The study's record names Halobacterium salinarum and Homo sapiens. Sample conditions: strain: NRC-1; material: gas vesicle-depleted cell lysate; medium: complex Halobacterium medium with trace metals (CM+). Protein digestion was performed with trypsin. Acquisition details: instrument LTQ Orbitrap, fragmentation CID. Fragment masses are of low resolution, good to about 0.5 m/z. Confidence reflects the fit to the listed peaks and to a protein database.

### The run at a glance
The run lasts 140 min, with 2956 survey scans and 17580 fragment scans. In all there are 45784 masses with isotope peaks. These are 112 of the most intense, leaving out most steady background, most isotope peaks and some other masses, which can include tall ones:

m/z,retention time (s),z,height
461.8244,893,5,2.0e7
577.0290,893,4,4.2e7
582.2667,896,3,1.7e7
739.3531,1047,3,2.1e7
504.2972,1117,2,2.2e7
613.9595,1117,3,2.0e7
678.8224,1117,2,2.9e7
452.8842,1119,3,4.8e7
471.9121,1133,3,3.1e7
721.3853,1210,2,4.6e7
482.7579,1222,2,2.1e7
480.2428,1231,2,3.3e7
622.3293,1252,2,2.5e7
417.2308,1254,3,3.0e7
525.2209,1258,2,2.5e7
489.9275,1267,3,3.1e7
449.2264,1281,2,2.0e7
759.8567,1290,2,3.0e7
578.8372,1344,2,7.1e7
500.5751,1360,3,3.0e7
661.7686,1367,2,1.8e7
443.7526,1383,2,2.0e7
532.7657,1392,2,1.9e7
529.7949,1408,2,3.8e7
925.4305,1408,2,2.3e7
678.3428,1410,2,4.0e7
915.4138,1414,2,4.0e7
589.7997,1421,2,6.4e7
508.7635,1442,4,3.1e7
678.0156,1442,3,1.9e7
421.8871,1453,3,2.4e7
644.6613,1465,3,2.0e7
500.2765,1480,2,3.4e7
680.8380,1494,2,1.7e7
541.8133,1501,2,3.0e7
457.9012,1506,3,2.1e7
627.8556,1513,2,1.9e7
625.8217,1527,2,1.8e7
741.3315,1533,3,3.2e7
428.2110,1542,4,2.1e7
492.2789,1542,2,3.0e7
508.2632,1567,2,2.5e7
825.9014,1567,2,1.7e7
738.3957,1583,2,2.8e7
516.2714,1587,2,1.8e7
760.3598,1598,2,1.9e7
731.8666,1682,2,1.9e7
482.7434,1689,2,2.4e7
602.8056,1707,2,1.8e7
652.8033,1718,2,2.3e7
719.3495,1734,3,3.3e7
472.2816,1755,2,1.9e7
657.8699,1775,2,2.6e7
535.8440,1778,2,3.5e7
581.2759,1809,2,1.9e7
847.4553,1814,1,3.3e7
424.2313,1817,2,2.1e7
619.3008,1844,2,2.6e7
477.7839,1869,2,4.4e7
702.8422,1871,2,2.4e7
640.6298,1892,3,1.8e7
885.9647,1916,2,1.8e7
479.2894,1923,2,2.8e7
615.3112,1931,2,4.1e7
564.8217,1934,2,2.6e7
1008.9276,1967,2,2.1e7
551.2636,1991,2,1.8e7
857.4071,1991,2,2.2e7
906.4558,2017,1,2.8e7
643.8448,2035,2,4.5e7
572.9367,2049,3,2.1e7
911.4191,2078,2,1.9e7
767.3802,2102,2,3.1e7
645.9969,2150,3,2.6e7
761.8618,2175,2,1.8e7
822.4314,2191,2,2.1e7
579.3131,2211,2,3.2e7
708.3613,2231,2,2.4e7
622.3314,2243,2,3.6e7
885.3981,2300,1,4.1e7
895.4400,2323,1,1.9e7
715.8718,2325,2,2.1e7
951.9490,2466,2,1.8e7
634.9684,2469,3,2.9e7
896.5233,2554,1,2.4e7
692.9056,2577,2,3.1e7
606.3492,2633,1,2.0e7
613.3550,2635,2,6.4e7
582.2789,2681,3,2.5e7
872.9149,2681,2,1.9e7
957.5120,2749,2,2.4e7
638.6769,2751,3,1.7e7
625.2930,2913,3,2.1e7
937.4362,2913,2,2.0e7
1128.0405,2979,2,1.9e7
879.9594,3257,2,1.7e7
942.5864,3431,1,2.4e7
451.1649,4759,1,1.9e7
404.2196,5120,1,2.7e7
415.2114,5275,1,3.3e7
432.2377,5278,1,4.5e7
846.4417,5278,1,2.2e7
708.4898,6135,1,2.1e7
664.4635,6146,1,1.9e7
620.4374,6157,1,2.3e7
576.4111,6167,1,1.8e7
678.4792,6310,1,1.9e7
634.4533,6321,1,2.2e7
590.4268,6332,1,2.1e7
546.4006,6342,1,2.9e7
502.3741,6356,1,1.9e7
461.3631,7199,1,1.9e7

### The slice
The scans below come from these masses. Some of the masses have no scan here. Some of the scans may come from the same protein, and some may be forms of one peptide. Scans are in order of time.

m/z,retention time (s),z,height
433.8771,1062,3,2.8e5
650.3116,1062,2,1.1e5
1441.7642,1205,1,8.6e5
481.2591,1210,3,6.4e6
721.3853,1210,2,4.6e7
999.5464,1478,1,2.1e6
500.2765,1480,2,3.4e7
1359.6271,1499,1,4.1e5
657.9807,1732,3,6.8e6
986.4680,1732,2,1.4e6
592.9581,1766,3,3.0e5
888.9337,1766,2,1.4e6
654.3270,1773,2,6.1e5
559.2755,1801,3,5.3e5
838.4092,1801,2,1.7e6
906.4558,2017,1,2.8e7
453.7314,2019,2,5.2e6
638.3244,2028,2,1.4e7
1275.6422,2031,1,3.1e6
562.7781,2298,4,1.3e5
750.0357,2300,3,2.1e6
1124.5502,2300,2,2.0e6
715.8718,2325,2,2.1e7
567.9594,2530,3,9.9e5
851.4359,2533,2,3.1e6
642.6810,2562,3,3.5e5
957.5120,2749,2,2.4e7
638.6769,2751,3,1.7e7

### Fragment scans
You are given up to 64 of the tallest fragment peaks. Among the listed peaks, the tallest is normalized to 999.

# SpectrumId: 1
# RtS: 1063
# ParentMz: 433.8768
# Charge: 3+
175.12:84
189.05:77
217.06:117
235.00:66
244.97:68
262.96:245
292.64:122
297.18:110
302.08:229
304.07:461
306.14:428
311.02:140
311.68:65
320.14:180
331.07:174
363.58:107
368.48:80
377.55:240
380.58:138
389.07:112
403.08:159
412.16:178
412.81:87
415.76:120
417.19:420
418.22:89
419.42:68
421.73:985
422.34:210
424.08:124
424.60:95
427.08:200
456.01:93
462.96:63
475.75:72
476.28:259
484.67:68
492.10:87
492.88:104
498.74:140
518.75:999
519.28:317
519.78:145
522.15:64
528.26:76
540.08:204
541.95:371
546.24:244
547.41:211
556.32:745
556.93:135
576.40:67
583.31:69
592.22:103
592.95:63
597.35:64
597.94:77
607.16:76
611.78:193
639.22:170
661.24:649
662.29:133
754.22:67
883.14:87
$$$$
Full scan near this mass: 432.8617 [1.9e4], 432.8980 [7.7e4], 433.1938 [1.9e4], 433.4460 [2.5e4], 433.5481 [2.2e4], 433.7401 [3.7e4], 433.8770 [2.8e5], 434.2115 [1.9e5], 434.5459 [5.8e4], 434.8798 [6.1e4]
ID: STDHVVDELER
Estimated probability: 99%
Source protein: Thermosome subunit beta (thsB, Q9HNI0)
Explained peaks: y1 at 175.12, b2 at 189.05, y2 or b3 at 304.07, b6²⁺ at 320.14, y5²⁺ at 331.07, b7²⁺ at 377.55, y6²⁺ at 380.58, y3 at 417.19, y3 isotope at 418.22, y8²⁺ or b9²⁺ at 498.74, b5-H2O at 522.15, y4-H2O at 528.26, b5 at 540.08, y4 at 546.24, y9²⁺ at 556.32, b6 at 639.22, y5 at 661.24, y5 isotope at 662.29, b7 at 754.22

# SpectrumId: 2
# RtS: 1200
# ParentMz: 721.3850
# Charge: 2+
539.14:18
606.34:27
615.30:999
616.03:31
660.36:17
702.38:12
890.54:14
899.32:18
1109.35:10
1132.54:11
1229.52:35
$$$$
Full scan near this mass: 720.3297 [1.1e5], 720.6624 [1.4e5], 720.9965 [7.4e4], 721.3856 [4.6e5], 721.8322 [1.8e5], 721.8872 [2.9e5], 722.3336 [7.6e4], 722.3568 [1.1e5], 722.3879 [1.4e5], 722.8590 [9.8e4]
ID: VLPGGGATEVEVASR
Estimated probability: 90%
Source protein: Thermosome subunit beta (thsB, Q9HNI0)
Explained peaks: y13-H2O²⁺ at 606.34, y13²⁺ at 615.30, y6 at 660.36, y13 at 1229.52

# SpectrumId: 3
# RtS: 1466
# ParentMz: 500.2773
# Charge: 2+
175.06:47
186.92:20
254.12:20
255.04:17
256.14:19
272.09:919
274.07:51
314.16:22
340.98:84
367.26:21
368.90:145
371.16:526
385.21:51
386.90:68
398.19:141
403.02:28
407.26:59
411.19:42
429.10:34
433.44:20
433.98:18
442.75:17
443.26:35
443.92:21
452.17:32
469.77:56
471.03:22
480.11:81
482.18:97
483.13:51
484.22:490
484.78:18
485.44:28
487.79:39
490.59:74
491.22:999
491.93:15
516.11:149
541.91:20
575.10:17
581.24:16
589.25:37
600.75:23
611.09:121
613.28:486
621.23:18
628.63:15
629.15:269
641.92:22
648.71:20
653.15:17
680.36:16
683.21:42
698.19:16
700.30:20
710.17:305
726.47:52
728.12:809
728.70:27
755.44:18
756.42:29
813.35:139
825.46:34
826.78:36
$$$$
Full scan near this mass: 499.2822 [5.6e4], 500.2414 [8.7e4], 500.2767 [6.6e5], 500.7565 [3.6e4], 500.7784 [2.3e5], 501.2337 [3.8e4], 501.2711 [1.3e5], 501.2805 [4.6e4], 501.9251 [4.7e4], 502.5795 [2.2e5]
ID: ADSLELVPR
Estimated probability: 99%
Source protein: Thermosome subunit beta (thsB, Q9HNI0)
Explained peaks: y1 at 175.06, b2 at 186.92, y2-H2O at 254.12, y2 at 272.09, b3 at 274.07, y3 at 371.16, y7-H2O²⁺ at 398.19, y7²⁺ at 407.26, y4 at 484.22, parent-H2O²⁺ at 491.22, b5 at 516.11, b6-H2O at 611.09, y5 at 613.28, b6 at 629.15, a7 at 700.30, y6 at 726.47, y7 at 813.35, b8 at 825.46

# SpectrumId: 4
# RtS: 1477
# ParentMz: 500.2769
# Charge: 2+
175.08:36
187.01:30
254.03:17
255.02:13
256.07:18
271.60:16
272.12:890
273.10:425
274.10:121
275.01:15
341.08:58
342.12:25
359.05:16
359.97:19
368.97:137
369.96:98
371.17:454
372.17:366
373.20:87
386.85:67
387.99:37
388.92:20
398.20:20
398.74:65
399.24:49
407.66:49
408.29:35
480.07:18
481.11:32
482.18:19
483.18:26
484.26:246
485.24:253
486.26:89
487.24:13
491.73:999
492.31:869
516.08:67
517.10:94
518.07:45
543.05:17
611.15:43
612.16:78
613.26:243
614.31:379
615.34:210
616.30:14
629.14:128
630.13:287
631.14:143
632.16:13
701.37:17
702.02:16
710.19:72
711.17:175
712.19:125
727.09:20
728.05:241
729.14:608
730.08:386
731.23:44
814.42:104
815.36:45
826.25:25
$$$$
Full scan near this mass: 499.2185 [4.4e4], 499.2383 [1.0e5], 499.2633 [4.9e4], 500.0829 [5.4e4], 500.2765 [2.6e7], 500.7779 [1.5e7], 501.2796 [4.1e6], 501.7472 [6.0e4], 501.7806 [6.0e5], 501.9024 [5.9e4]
Same precursor as scan 3 and at about the same time. Recurring here: scan 3's b2, b5, b6, y1, y2, y3, y4 and y5.
ID: ADSLELVPR
Estimated probability: 99%
Source protein: Thermosome subunit beta (thsB, Q9HNI0)
Explained peaks: y1 at 175.08, b2 at 187.01, y2 at 272.12, y3 at 371.17, y4 at 484.26, b5 at 516.08, b6-H2O at 611.15, y5 at 613.26, b6 at 629.14

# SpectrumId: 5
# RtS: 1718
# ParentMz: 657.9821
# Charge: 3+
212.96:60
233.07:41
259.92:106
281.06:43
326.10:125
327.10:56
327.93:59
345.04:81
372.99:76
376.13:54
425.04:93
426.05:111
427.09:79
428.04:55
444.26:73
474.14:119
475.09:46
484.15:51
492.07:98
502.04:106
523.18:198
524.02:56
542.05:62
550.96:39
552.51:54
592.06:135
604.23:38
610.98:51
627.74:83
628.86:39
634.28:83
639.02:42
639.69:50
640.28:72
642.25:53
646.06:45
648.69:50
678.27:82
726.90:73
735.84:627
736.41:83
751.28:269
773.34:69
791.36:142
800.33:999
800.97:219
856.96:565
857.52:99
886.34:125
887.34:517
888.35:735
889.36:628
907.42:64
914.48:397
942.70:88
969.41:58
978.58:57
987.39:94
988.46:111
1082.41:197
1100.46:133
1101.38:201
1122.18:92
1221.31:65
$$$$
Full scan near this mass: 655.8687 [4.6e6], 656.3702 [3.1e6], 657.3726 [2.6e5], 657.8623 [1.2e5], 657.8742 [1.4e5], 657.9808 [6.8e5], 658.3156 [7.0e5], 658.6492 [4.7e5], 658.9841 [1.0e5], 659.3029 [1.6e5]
ID: SGDLEDTFEAGVVEPAHAK
Estimated probability: 99%
Source protein: Thermosome subunit beta (thsB, Q9HNI0)
Explained peaks: b3 at 259.92, a4 at 345.04, b4 at 372.99, y7²⁺ at 376.13, y4 at 426.05, a5 at 474.14, b5-H2O at 484.15, b5 at 502.04, y5 at 523.18, y5 isotope at 524.02, y12²⁺ at 627.74, y6-H2O at 634.28, y13²⁺ at 678.27, y14-H2O²⁺ at 726.90, y14²⁺ at 735.84, y7 at 751.28, y15-H2O²⁺ at 791.36, y15²⁺ at 800.33, y16²⁺ at 856.96, y9 at 907.42, y17²⁺ at 914.48, y18²⁺ at 942.70, b11 at 1122.18, b12 at 1221.31

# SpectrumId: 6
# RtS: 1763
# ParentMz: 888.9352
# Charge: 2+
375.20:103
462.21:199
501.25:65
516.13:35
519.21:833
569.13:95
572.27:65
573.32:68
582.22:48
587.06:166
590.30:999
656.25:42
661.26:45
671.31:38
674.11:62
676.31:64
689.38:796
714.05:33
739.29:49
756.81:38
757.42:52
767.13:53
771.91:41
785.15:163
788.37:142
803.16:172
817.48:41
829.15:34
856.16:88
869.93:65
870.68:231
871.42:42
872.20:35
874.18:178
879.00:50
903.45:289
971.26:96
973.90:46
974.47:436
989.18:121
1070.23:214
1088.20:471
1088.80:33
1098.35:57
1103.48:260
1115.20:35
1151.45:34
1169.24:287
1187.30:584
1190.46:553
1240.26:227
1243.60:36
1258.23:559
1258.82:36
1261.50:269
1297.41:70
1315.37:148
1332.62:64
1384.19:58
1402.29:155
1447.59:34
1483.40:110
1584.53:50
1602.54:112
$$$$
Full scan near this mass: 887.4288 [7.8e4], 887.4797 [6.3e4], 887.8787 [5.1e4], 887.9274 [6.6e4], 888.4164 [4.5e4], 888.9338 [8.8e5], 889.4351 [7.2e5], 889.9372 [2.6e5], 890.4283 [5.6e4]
ID: TDLDAASEADVVAGSVTR
Estimated probability: 99%
Source protein: Thermosome subunit beta (thsB, Q9HNI0)
Explained peaks: y3 at 375.20, y4 at 462.21, y5-H2O at 501.25, b5 at 516.13, y5 at 519.21, b6-H2O at 569.13, y6-H2O at 572.27, b6 at 587.06, y6 at 590.30, b7-H2O at 656.25, y7-H2O at 671.31, b7 at 674.11, y7 at 689.38, b8-H2O at 785.15, y8 at 788.37, b8 at 803.16, b9-H2O at 856.16, b9 at 874.18, y9 at 903.45, b10-H2O at 971.26, y10 at 974.47, b10 at 989.18, b11-H2O at 1070.23, b11 at 1088.20, y11 at 1103.48, b12-H2O at 1169.24, b12 at 1187.30, y12 at 1190.46, b13-H2O at 1240.26, y13-H2O at 1243.60, b13 at 1258.23, y13 at 1261.50, b14-H2O at 1297.41, b14 at 1315.37, y14 at 1332.62, b15 at 1402.29, y15 at 1447.59, b16-H2O at 1483.40, b17-H2O at 1584.53, b17 at 1602.54

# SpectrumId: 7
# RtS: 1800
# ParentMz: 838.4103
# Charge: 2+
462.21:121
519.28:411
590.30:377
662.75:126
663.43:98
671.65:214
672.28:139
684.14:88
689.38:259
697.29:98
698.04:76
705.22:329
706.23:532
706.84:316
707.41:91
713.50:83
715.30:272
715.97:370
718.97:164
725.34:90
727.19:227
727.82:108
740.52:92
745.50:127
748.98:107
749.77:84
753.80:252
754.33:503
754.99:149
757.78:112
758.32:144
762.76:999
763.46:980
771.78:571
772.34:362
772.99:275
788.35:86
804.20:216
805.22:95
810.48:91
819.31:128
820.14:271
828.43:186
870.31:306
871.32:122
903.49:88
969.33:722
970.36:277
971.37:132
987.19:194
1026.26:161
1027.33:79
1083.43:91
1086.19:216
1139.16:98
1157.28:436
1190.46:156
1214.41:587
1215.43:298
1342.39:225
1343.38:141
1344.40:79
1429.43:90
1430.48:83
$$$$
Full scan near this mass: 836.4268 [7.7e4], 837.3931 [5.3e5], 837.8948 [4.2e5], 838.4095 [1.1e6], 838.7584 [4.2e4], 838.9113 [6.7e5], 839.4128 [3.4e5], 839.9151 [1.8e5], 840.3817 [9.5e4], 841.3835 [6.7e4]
Against scan 6, the neutral mass is about 101.05 Da lighter. Shared peaks include scan 6's y4, y5, y6, y7, y8, y9 and y12. Moved by the same mass: that scan's b11 to 987.19 (b10 here), b13 to 1157.28 (b12 here), b14 to 1214.41 (b13 here).
ID: DLDAASEADVVAGSVTR
Estimated probability: 90%
Source protein: Thermosome subunit beta (thsB, Q9HNI0)
Explained peaks: y4 at 462.21, y5 at 519.28, y6 at 590.30, y7-NH3 at 672.28, b7-H2O at 684.14, y7 at 689.38, y8 at 788.35, b9-H2O at 870.31, b9-H2O isotope at 871.32, y9 at 903.49, b10-H2O at 969.33, b10-H2O isotope at 970.36, b10 at 987.19, b12 at 1157.28, y12 at 1190.46, b13 at 1214.41, b13 isotope at 1215.43

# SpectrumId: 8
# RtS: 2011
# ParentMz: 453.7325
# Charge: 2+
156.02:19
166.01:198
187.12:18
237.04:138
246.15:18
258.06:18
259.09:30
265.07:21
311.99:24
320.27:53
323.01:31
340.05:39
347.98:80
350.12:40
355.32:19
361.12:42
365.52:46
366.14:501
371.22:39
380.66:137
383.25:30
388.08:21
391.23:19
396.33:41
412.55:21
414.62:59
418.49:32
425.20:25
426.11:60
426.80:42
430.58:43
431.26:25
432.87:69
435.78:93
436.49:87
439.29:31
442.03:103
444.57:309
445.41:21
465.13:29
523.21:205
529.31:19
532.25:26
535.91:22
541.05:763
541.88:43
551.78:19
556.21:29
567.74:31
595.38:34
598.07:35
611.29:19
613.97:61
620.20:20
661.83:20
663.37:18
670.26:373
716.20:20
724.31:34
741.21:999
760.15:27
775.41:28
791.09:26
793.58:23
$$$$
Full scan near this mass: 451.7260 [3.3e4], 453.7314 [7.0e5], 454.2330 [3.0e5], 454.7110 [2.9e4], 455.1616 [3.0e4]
ID: EQLAVEAF
Estimated probability: 99%
Source protein: Thermosome subunit beta (thsB, Q9HNI0) (or a close relative)
Explained peaks: y1 at 166.01, y2 at 237.04, b2 at 258.06, y3 at 366.14, b3 at 371.22, b4-NH3 at 425.20, b4 at 442.03, parent-H2O²⁺ at 444.57, y4 at 465.13, b5-H2O at 523.21, b5 at 541.05, b5 isotope at 541.88, b6 at 670.26, b7-NH3 at 724.31, b7 at 741.21

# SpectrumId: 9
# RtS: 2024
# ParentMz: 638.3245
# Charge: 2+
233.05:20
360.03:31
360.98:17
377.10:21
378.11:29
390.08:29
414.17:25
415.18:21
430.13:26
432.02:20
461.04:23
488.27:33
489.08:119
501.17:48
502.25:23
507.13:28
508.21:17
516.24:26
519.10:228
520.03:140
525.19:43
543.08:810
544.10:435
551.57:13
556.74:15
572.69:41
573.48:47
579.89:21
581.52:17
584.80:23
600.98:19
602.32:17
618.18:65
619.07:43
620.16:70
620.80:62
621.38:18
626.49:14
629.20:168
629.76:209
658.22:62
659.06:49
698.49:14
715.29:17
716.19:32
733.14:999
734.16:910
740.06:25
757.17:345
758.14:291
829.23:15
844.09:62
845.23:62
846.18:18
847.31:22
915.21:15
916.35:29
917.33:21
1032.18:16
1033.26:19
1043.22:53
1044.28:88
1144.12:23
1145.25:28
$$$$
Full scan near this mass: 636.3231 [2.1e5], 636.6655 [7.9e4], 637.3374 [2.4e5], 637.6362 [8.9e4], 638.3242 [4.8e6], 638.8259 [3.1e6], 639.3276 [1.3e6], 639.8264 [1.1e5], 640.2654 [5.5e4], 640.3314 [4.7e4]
ID: GVSDALDVSAQTL
Estimated probability: 99%
Source protein: Thermosome subunit beta (thsB, Q9HNI0)
Explained peaks: b5 at 430.13, y4 at 432.02, y5-H2O at 501.17, y5 at 519.10, b6-H2O at 525.19, b6 at 543.08, y6 at 618.18, parent-H2O²⁺ at 629.20, b7 at 658.22, y7-NH3 at 716.19, y7 at 733.14, b8 at 757.17, b9 at 844.09, b11 at 1043.22

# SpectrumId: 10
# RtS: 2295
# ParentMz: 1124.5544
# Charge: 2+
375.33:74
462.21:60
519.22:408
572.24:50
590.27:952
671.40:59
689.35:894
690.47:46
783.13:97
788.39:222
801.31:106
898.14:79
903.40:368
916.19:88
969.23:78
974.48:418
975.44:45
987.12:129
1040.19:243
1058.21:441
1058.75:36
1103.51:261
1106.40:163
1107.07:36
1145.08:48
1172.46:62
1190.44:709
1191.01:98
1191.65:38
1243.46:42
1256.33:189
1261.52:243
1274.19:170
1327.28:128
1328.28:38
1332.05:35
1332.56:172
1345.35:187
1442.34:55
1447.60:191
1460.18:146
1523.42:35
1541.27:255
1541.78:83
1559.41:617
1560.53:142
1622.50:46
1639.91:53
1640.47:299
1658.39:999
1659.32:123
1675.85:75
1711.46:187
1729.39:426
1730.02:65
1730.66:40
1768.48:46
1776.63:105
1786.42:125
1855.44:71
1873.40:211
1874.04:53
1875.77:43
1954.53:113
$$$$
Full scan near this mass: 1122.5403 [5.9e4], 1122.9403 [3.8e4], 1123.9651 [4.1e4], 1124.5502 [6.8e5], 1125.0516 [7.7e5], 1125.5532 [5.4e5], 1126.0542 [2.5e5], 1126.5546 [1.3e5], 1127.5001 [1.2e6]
Compared with scan 6, this peptide measures about 471.24 Da heavier. Shared peaks include that scan's y8, y9, y10, y11, y12, y13, y14 and y15. Shifted by that mass: that scan's b5 to 987.12 (b10 here), b6 to 1058.21 (b11 here), b9 to 1345.35 (b14 here), b11 to 1559.41 (b16 here), b12 to 1658.39 (b17 here).
ID: DASVVTDLDAASEADVVAGSVTR
Estimated probability: 99%
Source protein: Thermosome subunit beta (thsB, Q9HNI0)
Explained peaks: y3 at 375.33, y4 at 462.21, y5 at 519.22, y6-H2O at 572.24, y6 at 590.27, y7-H2O at 671.40, y7 at 689.35, y7 isotope at 690.47, b8-H2O at 783.13, y8 at 788.39, b8 at 801.31, b9-H2O at 898.14, y9 at 903.40, b9 at 916.19, b10-H2O at 969.23, y10 at 974.48, y10 isotope at 975.44, b10 at 987.12, b11-H2O at 1040.19, b11 at 1058.21, y11 at 1103.51, y12-H2O at 1172.46, y12 at 1190.44, y13-H2O at 1243.46, b13-H2O at 1256.33, y13 at 1261.52, y14 at 1332.56, b14 at 1345.35, b15-H2O at 1442.34, y15 at 1447.60, b16-H2O at 1541.78, b16 at 1559.41, b17-H2O at 1640.47, b17 at 1658.39, b17 isotope at 1659.32, y17 at 1675.85, y18 at 1776.63, y19 at 1875.77

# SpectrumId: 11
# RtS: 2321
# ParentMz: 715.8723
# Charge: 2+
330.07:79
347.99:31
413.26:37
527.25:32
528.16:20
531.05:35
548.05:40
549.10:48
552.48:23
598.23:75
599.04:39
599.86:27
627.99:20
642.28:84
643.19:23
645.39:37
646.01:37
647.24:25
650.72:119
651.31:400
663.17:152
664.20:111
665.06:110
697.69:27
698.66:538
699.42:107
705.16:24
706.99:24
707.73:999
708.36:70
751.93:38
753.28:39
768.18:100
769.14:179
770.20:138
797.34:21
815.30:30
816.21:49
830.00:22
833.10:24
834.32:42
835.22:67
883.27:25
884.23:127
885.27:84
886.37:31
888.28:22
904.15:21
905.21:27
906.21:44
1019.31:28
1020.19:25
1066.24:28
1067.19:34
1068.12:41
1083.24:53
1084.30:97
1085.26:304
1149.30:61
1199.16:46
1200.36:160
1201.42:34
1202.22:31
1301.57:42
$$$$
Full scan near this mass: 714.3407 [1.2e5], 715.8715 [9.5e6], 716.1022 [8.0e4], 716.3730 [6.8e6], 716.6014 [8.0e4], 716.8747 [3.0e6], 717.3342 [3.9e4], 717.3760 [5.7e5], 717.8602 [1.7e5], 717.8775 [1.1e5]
ID: VLAENAGLDSIDTL
Estimated probability: 70%
Source protein: Thermosome subunit beta (thsB, Q9HNI0), if the peptide is right
Explained peaks: y3-H2O at 330.07, y3 at 347.99, b4 at 413.26, b5 at 527.25, y5 at 548.05, b6 at 598.23, b6 isotope at 599.04, y6 at 663.17, parent-NH3²⁺ at 707.73, b8 at 768.18, y8-H2O at 815.30, b9 at 883.27, y9 at 904.15, y12-H2O at 1200.36

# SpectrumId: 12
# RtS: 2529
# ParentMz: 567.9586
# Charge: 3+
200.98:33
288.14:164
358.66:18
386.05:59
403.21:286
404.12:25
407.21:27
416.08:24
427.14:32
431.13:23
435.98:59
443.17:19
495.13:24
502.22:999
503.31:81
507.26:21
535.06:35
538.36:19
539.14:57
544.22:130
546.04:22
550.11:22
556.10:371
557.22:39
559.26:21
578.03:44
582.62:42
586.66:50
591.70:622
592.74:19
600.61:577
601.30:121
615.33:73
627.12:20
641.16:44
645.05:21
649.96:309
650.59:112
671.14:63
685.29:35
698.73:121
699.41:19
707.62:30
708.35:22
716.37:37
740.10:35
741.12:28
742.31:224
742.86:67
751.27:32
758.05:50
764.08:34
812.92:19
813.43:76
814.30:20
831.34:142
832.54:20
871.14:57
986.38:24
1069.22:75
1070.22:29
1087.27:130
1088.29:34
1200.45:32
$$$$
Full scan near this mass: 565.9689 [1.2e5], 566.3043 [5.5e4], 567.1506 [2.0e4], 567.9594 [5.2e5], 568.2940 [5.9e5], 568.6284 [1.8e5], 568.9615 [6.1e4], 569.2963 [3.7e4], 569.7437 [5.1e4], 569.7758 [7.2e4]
ID: AENAGLDSIDTLVDLR
Estimated probability: 99%
Source protein: Thermosome subunit beta (thsB, Q9HNI0)
Explained peaks: b2 at 200.98, y2 at 288.14, y3 at 403.21, y3 isotope at 404.12, b5 at 443.17, y4 at 502.22, y4 isotope at 503.31, b6-NH3 at 539.14, b11²⁺ at 544.22, b6 at 556.10, b6 isotope at 557.22, b12-H2O²⁺ at 591.70, b12²⁺ at 600.61, y5 at 615.33, b13²⁺ at 650.59, b7 at 671.14, b14-H2O²⁺ at 698.73, y6 at 716.37, y14-H2O²⁺ at 742.31, y14²⁺ at 751.27, y7-H2O at 813.43, y7 at 831.34, b10 at 986.38, b11 at 1087.27, b11 isotope at 1088.29, b12 at 1200.45

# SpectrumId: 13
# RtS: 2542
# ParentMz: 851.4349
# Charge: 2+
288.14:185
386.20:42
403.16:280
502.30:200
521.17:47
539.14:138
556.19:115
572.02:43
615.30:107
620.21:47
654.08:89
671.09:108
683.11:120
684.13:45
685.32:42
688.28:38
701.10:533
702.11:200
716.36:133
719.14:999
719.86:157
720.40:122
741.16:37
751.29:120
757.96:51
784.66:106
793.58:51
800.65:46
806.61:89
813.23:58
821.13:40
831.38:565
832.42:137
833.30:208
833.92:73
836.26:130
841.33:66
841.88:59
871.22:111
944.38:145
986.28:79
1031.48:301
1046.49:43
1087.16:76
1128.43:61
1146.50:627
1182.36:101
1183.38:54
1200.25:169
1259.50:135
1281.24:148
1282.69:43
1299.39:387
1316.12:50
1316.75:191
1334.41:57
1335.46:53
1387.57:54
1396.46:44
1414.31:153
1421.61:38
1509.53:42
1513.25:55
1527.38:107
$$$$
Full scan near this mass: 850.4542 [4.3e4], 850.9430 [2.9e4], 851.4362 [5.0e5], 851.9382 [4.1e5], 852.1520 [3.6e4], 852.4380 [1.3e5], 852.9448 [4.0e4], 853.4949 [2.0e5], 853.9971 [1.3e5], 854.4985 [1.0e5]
The same neutral mass as scan 12, in a different charge state and at about the same time. The peaks in common include that scan's b12, y2, y3, y4, y5, y6, y7 and y14²⁺.
ID: AENAGLDSIDTLVDLR
Estimated probability: 99%
Source protein: Thermosome subunit beta (thsB, Q9HNI0)
Explained peaks: y2 at 288.14, y3 at 403.16, y4 at 502.30, b6-NH3 at 539.14, b6 at 556.19, y5 at 615.30, b7-NH3 at 654.08, b7 at 671.09, y6 at 716.36, b8-NH3 at 741.16, y14²⁺ at 751.29, y7-H2O at 813.23, y7 at 831.38, y7 isotope at 832.42, b9 at 871.22, y8 at 944.38, b10 at 986.28, y9 at 1031.48, y10-H2O at 1128.43, y10 at 1146.50, b12-H2O at 1182.36, b12 at 1200.25, y11 at 1259.50, b13-NH3 at 1282.69, b13 at 1299.39, y12 at 1316.75, y13 at 1387.57, b14-H2O at 1396.46, b15-H2O at 1509.53

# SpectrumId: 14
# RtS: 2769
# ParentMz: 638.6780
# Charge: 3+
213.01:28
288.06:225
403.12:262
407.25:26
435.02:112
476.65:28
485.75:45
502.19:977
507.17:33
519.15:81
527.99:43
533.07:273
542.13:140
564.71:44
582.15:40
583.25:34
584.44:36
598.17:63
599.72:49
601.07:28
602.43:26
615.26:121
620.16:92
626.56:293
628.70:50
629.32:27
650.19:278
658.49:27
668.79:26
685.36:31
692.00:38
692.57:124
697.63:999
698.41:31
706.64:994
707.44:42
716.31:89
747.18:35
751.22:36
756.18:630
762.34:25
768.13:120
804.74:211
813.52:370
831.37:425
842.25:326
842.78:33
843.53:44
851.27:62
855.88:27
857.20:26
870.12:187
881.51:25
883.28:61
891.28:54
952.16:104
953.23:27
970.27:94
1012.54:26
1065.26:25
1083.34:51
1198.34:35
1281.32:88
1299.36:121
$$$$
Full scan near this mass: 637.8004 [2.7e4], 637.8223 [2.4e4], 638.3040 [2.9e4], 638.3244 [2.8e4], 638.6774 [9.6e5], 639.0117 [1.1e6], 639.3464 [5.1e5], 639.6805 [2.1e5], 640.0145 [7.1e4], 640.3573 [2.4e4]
Relative to scan 13, the neutral mass is about 212.16 Da heavier. The peaks in common include that scan's y2, y3, y4, y5, y6 and y7. Shifted by that mass: scan 13's b7 to 883.28 (b9 here), b9 to 1083.34 (b11 here), b10 to 1198.34 (b12 here).
ID: VLAENAGLDSIDTLVDLR
Estimated probability: 99%
Source protein: Thermosome subunit beta (thsB, Q9HNI0)
Explained peaks: b2 at 213.01, y2 at 288.06, y3 at 403.12, b10-H2O²⁺ at 476.65, b10²⁺ at 485.75, y4 at 502.19, y9-H2O²⁺ at 507.17, b11²⁺ at 542.13, y10-H2O²⁺ at 564.71, b6 at 598.17, b12²⁺ at 599.72, y5 at 615.26, y13-H2O²⁺ at 685.36, b14-H2O²⁺ at 697.63, b14²⁺ at 706.64, y6 at 716.31, b15²⁺ at 756.18, b16-H2O²⁺ at 804.74, b16²⁺ at 813.52, y7 at 831.37, y16-H2O²⁺ at 842.25, y16²⁺ at 851.27, b17²⁺ at 870.12, b9 at 883.28, b10 at 970.27, b11 at 1083.34, b12 at 1198.34

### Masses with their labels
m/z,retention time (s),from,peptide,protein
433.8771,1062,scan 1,STDHVVDELER,thsB
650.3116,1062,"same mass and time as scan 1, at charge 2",STDHVVDELER,thsB
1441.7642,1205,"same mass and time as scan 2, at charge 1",VLPGGGATEVEVASR,thsB
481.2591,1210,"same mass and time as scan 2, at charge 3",VLPGGGATEVEVASR,thsB
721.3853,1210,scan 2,VLPGGGATEVEVASR,thsB
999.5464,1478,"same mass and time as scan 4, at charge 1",ADSLELVPR,thsB
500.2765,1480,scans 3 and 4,ADSLELVPR,thsB
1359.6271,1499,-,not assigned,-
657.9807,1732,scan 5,SGDLEDTFEAGVVEPAHAK,thsB
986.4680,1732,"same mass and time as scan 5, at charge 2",SGDLEDTFEAGVVEPAHAK,thsB
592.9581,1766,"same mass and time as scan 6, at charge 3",TDLDAASEADVVAGSVTR,thsB
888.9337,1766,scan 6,TDLDAASEADVVAGSVTR,thsB
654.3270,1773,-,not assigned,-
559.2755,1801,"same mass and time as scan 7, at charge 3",DLDAASEADVVAGSVTR,thsB
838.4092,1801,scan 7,DLDAASEADVVAGSVTR,thsB
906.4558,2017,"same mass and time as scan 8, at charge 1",EQLAVEAF,thsB (or a close relative)
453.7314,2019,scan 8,EQLAVEAF,thsB (or a close relative)
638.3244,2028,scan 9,GVSDALDVSAQTL,thsB
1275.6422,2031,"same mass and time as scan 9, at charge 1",GVSDALDVSAQTL,thsB
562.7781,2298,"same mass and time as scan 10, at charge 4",DASVVTDLDAASEADVVAGSVTR,thsB
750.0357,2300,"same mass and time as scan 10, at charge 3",DASVVTDLDAASEADVVAGSVTR,thsB
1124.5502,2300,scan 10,DASVVTDLDAASEADVVAGSVTR,thsB
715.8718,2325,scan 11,VLAENAGLDSIDTL (uncertain),"thsB, if the peptide is right"
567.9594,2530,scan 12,AENAGLDSIDTLVDLR,thsB
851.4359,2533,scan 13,AENAGLDSIDTLVDLR,thsB
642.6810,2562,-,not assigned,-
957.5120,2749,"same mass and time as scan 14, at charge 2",VLAENAGLDSIDTLVDLR,thsB
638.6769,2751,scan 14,VLAENAGLDSIDTLVDLR,thsB

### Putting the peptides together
- Scans 1, 2, 3, 4, 5, 6, 7, 8, 9, 10, 12, 13 and 14: 11 peptides of Thermosome subunit beta (thsB, Q9HNI0). These scans cover residues 333-355, 381-404, 409-423, 435-469 and 486-504 of its 556 residues. 1 of the peptides could also come from a close relative. Scan 11 may belong here too.